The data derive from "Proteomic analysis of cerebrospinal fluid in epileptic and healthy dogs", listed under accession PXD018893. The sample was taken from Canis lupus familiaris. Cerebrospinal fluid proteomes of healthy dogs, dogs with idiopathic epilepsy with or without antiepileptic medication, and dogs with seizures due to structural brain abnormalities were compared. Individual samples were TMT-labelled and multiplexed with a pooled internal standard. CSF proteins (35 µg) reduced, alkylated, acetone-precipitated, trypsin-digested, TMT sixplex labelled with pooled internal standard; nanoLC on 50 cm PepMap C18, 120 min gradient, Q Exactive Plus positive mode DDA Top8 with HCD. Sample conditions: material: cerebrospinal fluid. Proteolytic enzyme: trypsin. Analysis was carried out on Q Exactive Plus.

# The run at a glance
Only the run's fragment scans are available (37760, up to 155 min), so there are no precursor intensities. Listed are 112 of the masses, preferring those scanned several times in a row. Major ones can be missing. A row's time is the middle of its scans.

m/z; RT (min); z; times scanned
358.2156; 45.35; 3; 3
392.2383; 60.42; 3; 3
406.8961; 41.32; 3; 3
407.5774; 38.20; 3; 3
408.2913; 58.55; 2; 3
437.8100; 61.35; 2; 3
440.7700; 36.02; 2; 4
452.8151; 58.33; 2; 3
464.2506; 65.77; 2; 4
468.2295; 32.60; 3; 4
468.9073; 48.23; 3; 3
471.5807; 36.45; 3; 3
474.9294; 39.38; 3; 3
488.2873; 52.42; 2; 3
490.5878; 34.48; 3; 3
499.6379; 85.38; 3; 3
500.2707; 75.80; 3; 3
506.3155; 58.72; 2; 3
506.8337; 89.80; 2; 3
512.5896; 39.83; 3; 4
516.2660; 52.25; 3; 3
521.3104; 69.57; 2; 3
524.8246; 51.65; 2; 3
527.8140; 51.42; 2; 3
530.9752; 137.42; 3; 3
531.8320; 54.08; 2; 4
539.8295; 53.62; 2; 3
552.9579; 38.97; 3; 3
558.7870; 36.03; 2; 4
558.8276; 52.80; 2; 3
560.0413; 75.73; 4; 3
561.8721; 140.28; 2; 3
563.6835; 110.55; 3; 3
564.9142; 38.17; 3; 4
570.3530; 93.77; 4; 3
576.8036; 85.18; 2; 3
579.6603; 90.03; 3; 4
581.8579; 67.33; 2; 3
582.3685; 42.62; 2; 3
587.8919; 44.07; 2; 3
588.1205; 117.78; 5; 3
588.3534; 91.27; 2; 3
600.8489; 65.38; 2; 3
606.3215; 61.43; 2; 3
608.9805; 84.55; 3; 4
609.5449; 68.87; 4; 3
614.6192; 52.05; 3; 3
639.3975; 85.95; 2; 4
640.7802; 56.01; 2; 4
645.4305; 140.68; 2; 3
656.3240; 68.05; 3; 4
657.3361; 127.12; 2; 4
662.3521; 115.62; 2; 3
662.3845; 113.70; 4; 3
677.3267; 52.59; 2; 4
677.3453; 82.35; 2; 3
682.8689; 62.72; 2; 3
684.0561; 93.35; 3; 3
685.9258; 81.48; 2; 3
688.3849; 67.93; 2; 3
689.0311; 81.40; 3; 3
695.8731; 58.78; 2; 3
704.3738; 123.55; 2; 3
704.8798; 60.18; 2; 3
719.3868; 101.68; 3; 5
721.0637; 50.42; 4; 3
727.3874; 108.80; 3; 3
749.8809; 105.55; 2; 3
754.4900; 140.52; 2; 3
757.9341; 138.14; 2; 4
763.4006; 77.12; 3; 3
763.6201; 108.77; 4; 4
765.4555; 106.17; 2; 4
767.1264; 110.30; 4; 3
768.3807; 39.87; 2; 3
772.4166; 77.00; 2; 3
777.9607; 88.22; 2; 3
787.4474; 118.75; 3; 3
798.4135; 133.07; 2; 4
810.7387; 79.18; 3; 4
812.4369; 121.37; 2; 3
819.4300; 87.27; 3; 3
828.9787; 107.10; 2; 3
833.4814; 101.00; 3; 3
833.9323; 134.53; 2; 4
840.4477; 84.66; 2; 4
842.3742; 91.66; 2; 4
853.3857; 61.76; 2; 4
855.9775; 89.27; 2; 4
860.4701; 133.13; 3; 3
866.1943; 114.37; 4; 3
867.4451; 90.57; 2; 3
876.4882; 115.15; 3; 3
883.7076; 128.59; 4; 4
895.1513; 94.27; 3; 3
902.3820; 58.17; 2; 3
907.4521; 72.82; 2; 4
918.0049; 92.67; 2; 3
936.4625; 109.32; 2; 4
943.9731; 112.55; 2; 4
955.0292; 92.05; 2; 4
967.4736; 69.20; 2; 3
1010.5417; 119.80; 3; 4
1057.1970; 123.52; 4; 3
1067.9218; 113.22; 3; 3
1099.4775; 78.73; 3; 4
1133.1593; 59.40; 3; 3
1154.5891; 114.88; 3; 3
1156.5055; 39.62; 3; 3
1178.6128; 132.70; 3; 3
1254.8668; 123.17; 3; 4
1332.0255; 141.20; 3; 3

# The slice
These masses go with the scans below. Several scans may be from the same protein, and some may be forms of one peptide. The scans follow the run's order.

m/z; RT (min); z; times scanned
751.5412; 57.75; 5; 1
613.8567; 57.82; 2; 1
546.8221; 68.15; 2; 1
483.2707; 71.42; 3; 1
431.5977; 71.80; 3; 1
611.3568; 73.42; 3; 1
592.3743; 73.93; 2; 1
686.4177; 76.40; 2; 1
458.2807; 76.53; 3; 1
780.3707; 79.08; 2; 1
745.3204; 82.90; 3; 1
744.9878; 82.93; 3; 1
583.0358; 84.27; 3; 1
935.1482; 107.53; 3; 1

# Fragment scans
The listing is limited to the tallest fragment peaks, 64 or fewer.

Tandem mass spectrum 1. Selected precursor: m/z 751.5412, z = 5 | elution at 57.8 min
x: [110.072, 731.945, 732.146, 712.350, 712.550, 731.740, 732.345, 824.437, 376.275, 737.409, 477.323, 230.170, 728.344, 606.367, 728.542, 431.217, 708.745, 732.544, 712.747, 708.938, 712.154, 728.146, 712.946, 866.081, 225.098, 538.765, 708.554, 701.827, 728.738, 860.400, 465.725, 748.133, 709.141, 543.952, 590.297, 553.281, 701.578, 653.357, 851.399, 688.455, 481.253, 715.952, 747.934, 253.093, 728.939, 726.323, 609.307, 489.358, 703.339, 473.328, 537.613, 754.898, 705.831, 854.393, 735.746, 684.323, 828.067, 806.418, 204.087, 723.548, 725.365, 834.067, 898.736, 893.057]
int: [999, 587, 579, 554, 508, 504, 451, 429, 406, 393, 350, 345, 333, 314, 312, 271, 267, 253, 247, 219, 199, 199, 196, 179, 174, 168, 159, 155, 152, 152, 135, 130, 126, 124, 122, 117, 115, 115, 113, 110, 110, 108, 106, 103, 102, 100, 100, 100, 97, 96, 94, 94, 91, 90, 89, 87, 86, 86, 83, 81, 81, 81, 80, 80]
Fragment ions: nothing assigned
Plausible peptides: not identified

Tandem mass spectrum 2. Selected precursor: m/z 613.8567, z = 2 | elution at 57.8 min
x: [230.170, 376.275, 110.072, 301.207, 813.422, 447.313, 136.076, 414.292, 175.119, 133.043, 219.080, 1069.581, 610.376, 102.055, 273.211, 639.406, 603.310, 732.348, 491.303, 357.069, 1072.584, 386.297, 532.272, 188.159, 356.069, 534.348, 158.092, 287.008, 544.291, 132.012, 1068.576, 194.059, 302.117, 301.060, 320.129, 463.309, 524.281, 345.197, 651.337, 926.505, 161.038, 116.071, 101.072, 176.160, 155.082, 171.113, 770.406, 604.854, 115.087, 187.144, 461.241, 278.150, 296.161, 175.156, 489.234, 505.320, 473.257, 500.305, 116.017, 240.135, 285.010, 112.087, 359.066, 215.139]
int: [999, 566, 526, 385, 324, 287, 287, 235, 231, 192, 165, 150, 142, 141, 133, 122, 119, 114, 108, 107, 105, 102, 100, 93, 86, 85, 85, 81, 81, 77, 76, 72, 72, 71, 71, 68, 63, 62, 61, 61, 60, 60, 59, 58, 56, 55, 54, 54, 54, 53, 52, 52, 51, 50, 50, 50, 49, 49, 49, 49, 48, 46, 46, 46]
Fragment ions: 112.087: Imm-R-NH3; 158.092: y1-NH3; 175.119: y1; 230.170: intact tag; 240.135: internal APA; 273.211: a1; 301.207: b1; 386.297: a2; 414.292: b2; 604.854: p-H2O 2+; 639.406: b5; 813.422: y9; 926.505: y10
Plausible peptides: {"(tmt)-ALPGAPAASSR": "favoured, 70%", "none of these": "outside chance, 30%"}
From: Immunoglobulin superfamily containing leucine-rich repeat protein (A0A8C0T179), if the peptide is right

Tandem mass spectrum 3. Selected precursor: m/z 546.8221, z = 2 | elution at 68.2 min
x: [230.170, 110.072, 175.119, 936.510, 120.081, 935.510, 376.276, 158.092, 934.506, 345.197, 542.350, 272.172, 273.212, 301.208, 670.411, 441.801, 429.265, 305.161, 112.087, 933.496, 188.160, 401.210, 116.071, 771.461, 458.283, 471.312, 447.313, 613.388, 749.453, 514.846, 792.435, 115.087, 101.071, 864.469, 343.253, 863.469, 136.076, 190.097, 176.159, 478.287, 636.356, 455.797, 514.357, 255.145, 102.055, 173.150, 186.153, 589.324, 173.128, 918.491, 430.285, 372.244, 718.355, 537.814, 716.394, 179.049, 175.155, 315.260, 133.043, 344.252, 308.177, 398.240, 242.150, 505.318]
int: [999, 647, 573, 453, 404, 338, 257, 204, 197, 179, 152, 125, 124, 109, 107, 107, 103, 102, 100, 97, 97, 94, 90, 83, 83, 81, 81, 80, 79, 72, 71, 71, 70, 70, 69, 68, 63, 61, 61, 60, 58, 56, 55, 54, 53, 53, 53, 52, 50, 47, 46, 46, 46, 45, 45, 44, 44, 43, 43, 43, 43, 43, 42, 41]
Fragment ions: 112.087: Imm-R-NH3; 120.081: Imm-F; 158.092: y1-NH3; 175.119: y1; 230.170: intact tag; 242.150: internal AGL; 273.212: a1; 301.208: b1; 305.161: y2-NH3; 344.252: a2; 372.244: b2; 429.265: b3; 514.357: a4; 537.814: p-H2O 2+; 542.350: b4; 613.388: b5; 670.411: b6; 771.461: b7; 792.435: y8
Plausible peptides: {"(tmt)-AAGLAGTFR": "secure, 99%"}
From: Collagen alpha-1(XVIII) chain (A0A8C0MMP1)

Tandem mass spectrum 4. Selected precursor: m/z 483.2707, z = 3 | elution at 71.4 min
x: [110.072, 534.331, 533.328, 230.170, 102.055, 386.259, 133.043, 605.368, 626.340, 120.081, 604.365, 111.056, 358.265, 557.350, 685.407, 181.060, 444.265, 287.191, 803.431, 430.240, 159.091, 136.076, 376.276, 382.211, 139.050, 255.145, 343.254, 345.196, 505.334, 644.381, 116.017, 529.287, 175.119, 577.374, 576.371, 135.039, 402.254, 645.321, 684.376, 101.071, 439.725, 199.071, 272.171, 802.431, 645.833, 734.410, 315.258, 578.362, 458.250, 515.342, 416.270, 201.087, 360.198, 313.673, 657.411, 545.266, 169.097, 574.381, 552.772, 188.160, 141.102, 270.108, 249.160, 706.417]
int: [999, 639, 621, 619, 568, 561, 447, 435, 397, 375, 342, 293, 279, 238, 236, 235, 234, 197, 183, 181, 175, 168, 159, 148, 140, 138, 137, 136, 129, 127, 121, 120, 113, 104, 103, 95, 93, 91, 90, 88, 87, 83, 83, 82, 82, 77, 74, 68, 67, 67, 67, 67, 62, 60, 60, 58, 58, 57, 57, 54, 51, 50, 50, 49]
Fragment ions: 101.071: Imm-Q; 110.072: Imm-H; 159.091: Imm-W; 175.119: y1; 230.170: intact tag; 255.145: y2-NH3; 272.171: y2; 313.673: y5 2+; 345.196: b1; 416.270: a2; 444.265: b2; 458.250: y3; 529.287: y4; 557.350: b3; 626.340: y5; 657.411: a4; 685.407: b4
Plausible peptides: {"(tmt)-DVLQHPAWPR": "secure, 99%"}
From: Collagen alpha-1(XVIII) chain (A0A8C0MMP1)

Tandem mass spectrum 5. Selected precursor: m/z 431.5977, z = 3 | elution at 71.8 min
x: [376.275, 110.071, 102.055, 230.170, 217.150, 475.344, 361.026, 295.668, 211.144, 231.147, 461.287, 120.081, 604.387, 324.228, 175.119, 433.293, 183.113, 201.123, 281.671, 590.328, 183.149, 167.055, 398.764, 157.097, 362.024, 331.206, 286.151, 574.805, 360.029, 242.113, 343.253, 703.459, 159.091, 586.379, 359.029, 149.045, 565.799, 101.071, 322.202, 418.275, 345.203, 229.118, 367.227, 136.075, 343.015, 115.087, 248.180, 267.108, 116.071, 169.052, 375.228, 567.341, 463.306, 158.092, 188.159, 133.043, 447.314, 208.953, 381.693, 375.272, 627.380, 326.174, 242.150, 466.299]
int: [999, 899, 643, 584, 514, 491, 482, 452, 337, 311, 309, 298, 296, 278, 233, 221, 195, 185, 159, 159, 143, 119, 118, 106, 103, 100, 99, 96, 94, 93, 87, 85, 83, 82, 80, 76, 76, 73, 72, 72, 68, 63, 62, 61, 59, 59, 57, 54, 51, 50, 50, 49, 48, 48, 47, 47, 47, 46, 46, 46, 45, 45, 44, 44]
Fragment ions: nothing assigned
Plausible peptides: no reliable match

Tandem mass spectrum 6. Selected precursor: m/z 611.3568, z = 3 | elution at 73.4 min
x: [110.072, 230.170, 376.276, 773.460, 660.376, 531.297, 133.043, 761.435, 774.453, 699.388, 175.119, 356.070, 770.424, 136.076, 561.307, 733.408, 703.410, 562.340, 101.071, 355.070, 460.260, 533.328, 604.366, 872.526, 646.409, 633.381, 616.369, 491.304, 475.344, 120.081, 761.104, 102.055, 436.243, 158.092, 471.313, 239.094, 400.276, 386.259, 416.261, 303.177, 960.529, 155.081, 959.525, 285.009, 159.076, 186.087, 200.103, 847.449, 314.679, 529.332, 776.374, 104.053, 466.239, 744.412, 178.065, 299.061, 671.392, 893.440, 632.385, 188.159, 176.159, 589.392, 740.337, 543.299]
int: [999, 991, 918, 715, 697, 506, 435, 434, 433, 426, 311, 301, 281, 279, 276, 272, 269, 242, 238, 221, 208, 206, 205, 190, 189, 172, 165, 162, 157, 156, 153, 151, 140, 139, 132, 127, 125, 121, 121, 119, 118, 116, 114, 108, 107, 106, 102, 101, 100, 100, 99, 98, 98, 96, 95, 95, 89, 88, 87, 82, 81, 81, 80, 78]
Fragment ions: 101.071: Imm-Q; 102.055: Imm-E; 230.170: intact tag; 376.276: y1; 460.260: b2; 475.344: y2; 543.299: b3-H2O; 561.307: b3; 589.392: y3; 632.385: a4; 646.409: y4; 660.376: b4; 744.412: y5-NH3; 761.435: y5; 773.460: b5; 872.526: b6; 960.529: y7
Plausible peptides: {"(tmt)-ETTVLVAQN(deam)GNVK(tmt)": "secure, 99%"}
From: Versican core protein (VCAN, A0A8P0NAS1)

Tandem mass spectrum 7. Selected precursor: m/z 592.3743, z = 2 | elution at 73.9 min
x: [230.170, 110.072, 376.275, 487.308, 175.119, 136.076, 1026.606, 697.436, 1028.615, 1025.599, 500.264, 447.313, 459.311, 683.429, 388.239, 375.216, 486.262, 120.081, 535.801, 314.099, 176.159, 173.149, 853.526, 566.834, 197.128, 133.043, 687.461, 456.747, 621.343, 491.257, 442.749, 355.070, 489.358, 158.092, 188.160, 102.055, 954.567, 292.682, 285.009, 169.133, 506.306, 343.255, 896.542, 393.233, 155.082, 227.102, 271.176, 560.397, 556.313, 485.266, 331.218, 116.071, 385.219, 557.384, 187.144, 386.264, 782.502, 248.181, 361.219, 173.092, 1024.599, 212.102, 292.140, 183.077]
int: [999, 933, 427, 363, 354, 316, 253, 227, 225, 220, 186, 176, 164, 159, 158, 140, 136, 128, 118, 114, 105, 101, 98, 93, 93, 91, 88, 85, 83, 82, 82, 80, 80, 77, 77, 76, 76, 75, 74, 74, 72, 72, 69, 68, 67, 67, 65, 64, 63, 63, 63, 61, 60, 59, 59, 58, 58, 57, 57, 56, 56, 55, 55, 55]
Fragment ions: 158.092: y1-NH3; 175.119: y1; 230.170: intact tag; 271.176: y2-NH3; 331.218: b1; 385.219: y3-NH3; 388.239: b2; 459.311: a3; 487.308: b3; 683.429: b5; 697.436: y6; 782.502: b6; 853.526: y8; 896.542: b7
Plausible peptides: {"(tmt)-TGVPVVNLR": "secure, 99%"}
From: Collagen alpha-1(XVIII) chain (A0A8C0MMP1)

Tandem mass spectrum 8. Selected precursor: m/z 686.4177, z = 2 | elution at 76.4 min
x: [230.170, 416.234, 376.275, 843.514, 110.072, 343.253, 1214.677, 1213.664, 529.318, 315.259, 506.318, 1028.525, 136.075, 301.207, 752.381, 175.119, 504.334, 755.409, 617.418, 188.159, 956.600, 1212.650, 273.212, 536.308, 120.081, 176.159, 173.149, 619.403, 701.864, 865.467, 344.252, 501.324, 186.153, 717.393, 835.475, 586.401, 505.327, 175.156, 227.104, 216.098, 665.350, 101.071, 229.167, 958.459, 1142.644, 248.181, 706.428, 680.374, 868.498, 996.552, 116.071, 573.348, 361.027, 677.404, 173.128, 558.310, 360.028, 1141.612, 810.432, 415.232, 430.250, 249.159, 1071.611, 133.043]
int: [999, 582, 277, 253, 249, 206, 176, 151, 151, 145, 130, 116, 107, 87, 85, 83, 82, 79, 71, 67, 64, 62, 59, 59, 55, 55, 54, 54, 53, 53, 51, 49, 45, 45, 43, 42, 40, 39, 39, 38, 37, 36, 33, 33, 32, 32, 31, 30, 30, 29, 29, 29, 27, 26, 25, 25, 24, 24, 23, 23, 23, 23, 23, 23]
Fragment ions: 101.071: Imm-Q; 230.170: intact tag; 273.212: a1; 301.207: b1; 376.275: y1; 416.234: b2; 501.324: a3; 504.334: y2; 529.318: b3; 617.418: y3; 677.404: p-H2O 2+; 755.409: b5; 843.514: y5; 868.498: b6; 956.600: y6; 996.552: b7
Plausible peptides: {"(tmt)-ADIPEIQK(tmt)": "secure, 99%"}
From: Versican core protein (VCAN, A0A8P0NAS1)
Looks chimeric with: (tmt)-IYLSEC(cam)K(tmt) (2+, m/z 685.89): 506.318: b2; 536.308: y2; 619.403: b3; 665.350: y3; 706.428: b4; 752.381: y4; 835.475: b5; 865.467: y5; 1028.525: y6

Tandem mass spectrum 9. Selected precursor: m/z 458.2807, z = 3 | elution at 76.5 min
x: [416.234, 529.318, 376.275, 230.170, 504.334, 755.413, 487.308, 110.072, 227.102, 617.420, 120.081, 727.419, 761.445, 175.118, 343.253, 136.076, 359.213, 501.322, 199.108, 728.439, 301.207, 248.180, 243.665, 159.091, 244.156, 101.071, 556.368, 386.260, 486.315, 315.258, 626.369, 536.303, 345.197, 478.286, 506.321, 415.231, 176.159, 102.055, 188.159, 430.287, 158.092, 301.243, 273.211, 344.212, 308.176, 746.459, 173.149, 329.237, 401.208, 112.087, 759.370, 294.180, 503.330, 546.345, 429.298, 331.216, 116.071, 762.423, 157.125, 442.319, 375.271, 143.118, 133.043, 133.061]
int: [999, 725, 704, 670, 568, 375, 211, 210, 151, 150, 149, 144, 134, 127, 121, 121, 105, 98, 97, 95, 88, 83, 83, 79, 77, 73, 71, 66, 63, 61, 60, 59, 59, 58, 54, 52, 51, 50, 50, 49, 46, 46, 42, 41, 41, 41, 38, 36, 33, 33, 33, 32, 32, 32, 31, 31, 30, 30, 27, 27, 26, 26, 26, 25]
Fragment ions: 101.071: Imm-Q; 102.055: Imm-E; 199.108: internal PE-CO; 227.102: internal PE; 230.170: intact tag; 244.156: y2-NH3 2+; 273.211: a1; 301.207: b1; 376.275: y1; 416.234: b2; 487.308: y2-NH3; 501.322: a3; 504.334: y2; 529.318: b3; 617.420: y3; 626.369: b4; 727.419: a5; 746.459: y4; 755.413: b5
Plausible peptides: {"(tmt)-ADIPEIQK(tmt) as its M+1 isotope": "secure, 99%"}
From: Versican core protein (VCAN, A0A8P0NAS1)

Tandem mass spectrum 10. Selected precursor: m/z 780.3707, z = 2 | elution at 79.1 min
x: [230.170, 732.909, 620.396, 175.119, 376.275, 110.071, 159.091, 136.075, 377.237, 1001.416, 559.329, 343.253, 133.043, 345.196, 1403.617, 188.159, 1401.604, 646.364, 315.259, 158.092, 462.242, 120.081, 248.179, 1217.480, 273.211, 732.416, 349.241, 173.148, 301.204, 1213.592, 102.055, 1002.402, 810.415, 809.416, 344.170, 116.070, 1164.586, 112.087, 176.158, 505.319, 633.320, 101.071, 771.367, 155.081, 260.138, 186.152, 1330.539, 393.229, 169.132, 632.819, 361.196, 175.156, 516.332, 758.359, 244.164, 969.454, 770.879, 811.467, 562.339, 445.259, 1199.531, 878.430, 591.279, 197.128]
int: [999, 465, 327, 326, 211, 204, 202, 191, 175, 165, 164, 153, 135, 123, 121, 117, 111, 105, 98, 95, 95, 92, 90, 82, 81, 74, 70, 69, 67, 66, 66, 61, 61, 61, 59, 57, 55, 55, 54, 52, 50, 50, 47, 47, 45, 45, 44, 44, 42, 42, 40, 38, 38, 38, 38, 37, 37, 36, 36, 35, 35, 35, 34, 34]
Fragment ions: 102.055: Imm-E; 112.087: Imm-R-NH3; 133.043: Imm-C(cam); 136.075: Imm-Y; 158.092: y1-NH3; 159.091: Imm-W; 175.119: y1; 230.170: intact tag; 315.259: a1; 343.253: b1; 344.170: y2-NH3; 361.196: y2; 462.242: y3; 559.329: b3; 591.279: y4; 646.364: b4; 771.367: p-H2O 2+; 809.416: b5; 810.415: b5 M+1; 969.454: b6; 1001.416: y7; 1199.531: b8; 1217.480: y9
Plausible peptides: {"(tmt)-LTDSYC(cam)ETWR": "secure, 99%"}
From: Collagen alpha-1(XVIII) chain (A0A8C0MMP1)

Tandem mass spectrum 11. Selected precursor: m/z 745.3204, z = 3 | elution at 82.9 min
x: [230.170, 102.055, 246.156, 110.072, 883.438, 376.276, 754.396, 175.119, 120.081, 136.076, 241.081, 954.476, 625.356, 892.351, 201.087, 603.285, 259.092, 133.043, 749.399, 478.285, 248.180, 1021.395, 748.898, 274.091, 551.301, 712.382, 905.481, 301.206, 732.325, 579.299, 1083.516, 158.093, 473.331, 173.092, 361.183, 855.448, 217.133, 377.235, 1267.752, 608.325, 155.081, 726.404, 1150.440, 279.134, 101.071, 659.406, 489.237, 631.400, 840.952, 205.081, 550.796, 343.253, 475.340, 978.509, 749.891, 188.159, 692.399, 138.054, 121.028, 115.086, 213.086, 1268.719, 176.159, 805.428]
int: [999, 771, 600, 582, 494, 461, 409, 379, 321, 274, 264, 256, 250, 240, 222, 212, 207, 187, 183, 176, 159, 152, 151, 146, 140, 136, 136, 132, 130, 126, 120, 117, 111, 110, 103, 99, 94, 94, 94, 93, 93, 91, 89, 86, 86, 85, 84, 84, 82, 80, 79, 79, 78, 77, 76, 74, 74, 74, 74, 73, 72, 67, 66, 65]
Fragment ions: 101.071: Imm-Q; 102.055: Imm-E; 120.081: Imm-F; 133.043: Imm-C(cam); 158.093: y1-NH3; 175.119: y1; 230.170: intact tag; 246.156: y2; 361.183: y3; 377.235: b1; 478.285: b2; 489.237: y4; 603.285: y5; 625.356: b3; 726.404: a4; 732.325: y6; 754.396: b4; 855.448: a5; 883.438: b5; 892.351: y7; 954.476: b6; 1021.395: y8; 1083.516: b7; 1150.440: y9
Plausible peptides: {"(tmt)-FTFEEAEEEC(cam)ENQDAR as its M+1 isotope": "probable, 90%"}
From: Versican core protein (VCAN, A0A8P0NAS1)

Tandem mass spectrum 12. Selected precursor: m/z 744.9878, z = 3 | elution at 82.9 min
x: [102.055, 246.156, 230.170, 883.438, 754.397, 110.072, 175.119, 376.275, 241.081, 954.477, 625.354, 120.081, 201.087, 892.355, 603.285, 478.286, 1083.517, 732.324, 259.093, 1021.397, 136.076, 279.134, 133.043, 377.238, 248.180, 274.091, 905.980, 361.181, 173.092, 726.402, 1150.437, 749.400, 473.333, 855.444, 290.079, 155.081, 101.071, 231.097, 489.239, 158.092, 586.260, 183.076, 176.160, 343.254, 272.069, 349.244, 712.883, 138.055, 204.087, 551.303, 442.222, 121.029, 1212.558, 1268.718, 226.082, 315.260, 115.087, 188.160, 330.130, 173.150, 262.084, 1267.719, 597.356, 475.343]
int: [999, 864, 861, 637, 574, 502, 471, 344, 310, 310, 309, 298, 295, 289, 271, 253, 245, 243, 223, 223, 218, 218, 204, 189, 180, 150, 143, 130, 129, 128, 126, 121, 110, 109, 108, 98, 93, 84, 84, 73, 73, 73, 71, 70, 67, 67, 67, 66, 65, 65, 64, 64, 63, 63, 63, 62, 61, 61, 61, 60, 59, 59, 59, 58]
Fragment ions: 101.071: Imm-Q; 102.055: Imm-E; 120.081: Imm-F; 133.043: Imm-C(cam); 158.092: y1-NH3; 173.092: internal EA-CO; 175.119: y1; 183.076: internal EA-H2O; 201.087: internal EA; 230.170: intact tag; 231.097: internal EE-CO; 241.081: internal EE-H2O; 246.156: y2; 259.093: internal EE; 262.084: internal EC(cam)-CO; 272.069: internal EC(cam)-H2O; 290.079: internal EC(cam); 330.130: internal EEA; 349.244: a1; 361.181: y3; 377.238: b1; 478.286: b2; 489.239: y4; 586.260: y5-NH3; 597.356: a3; 603.285: y5; 625.354: b3; 726.402: a4; 732.324: y6; 754.397: b4; 855.444: a5; 883.438: b5; 892.355: y7; 954.477: b6; 1021.397: y8; 1083.517: b7; 1150.437: y9; 1212.558: b8
Plausible peptides: {"(tmt)-FTFEEAEEEC(cam)ENQDAR": "secure, 99%"}
From: Versican core protein (VCAN, A0A8P0NAS1)

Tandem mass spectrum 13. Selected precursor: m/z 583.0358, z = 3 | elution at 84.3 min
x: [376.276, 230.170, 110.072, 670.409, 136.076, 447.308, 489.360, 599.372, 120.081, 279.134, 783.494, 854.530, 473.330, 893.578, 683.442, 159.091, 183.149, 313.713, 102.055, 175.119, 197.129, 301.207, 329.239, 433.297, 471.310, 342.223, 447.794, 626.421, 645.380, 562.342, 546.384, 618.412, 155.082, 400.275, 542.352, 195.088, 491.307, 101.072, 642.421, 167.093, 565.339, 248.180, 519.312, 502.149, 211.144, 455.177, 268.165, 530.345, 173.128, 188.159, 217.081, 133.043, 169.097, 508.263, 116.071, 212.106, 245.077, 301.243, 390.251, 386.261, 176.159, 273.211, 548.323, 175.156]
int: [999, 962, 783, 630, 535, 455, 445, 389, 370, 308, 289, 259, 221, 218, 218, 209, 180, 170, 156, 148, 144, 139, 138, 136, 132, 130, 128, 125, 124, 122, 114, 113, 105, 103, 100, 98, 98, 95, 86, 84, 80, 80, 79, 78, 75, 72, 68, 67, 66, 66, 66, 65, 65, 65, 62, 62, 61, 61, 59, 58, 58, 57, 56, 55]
Fragment ions: 110.072: Imm-H; 167.093: internal GH-CO; 169.097: internal AP; 183.149: internal PL-CO; 195.088: internal GH; 211.144: internal PL; 230.170: intact tag; 268.165: internal PLG; 273.211: a1; 301.207: b1; 313.713: y3 2+; 342.223: y4 2+; 376.276: y1; 390.251: y5-NH3 2+; 400.275: b2; 471.310: b3; 489.360: y2; 542.352: b4; 599.372: b5; 626.421: y3; 670.409: b6; 683.442: y4; 783.494: b7; 854.530: b8; 893.578: y6
Plausible peptides: {"(tmt)-AVAAGALAPLGHLK(tmt)": "secure, 99%"}
From: Immunoglobulin superfamily containing leucine-rich repeat protein (A0A8C0T179)

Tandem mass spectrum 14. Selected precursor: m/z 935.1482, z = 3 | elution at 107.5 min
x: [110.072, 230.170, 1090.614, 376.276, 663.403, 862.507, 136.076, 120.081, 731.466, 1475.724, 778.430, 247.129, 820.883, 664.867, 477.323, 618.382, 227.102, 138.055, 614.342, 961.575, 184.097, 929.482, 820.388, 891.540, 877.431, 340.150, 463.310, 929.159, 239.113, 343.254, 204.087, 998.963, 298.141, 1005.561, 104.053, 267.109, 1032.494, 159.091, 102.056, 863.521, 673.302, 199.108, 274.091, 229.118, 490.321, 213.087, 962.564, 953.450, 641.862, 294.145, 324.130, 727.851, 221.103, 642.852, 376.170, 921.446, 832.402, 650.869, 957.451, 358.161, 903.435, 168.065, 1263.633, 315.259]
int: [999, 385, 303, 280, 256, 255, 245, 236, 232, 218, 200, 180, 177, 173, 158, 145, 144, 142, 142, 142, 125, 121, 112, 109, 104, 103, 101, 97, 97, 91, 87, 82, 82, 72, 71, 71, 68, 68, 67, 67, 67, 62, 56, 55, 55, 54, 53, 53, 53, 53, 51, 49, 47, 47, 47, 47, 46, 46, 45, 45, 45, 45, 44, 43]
Fragment ions: 102.056: Imm-E; 104.053: Imm-M; 110.072: Imm-H; 120.081: Imm-F; 159.091: Imm-W; 199.108: internal TP; 213.087: internal PD; 221.103: internal HT-H2O; 229.118: internal VE; 230.170: intact tag; 239.113: internal HT; 267.109: internal EH; 315.259: a1; 343.254: b1; 376.276: y1; 477.323: y2; 490.321: b2; 614.342: b8 2+; 618.382: b3; 663.403: y3; 664.867: b9 2+; 731.466: b4; 778.430: y4; 862.507: b5; 929.482: p-NH3 3+; 961.575: b6; 1005.561: y6; 1090.614: b7; 1263.633: y8; 1475.724: y10
Plausible peptides: {"(tmt)-LFQLMVEHTPDEENIDWTK(tmt)": "secure, 99%"}
From: Vesicular integral-membrane protein VIP36 (LMAN2, P49256)

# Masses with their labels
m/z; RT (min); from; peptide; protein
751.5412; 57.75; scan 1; no label; -
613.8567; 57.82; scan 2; (tmt)-ALPGAPAASSR (uncertain); Immunoglobulin superfamily containing leucine-rich repeat protein (A0A8C0T179), if the peptide is right
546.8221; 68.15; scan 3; (tmt)-AAGLAGTFR; Collagen alpha-1(XVIII) chain (A0A8C0MMP1)
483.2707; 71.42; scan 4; (tmt)-DVLQHPAWPR; Collagen alpha-1(XVIII) chain (A0A8C0MMP1)
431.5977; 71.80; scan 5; no label; -
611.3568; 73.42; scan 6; (tmt)-ETTVLVAQN(deam)GNVK(tmt); VCAN
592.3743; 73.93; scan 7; (tmt)-TGVPVVNLR; Collagen alpha-1(XVIII) chain (A0A8C0MMP1)
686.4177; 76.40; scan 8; (tmt)-ADIPEIQK(tmt); VCAN
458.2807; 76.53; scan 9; (tmt)-ADIPEIQK(tmt) as its M+1 isotope; VCAN
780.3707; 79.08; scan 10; (tmt)-LTDSYC(cam)ETWR; Collagen alpha-1(XVIII) chain (A0A8C0MMP1)
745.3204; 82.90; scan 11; (tmt)-FTFEEAEEEC(cam)ENQDAR as its M+1 isotope; VCAN
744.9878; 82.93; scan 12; (tmt)-FTFEEAEEEC(cam)ENQDAR; VCAN
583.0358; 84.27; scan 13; (tmt)-AVAAGALAPLGHLK(tmt); Immunoglobulin superfamily containing leucine-rich repeat protein (A0A8C0T179)
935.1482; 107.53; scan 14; (tmt)-LFQLMVEHTPDEENIDWTK(tmt); LMAN2

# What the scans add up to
- Scans 3, 4, 7 and 10: 4 peptides of Collagen alpha-1(XVIII) chain (A0A8C0MMP1). These scans cover residues 1573-1581, 1601-1609, 1641-1650 and 1664-1673 of its 1718 residues.
- Scans 6, 8, 9, 11 and 12: 3 peptides of Versican core protein (VCAN, A0A8P0NAS1). These scans cover residues 81-93, 262-277 and 455-462 of its 3401 residues.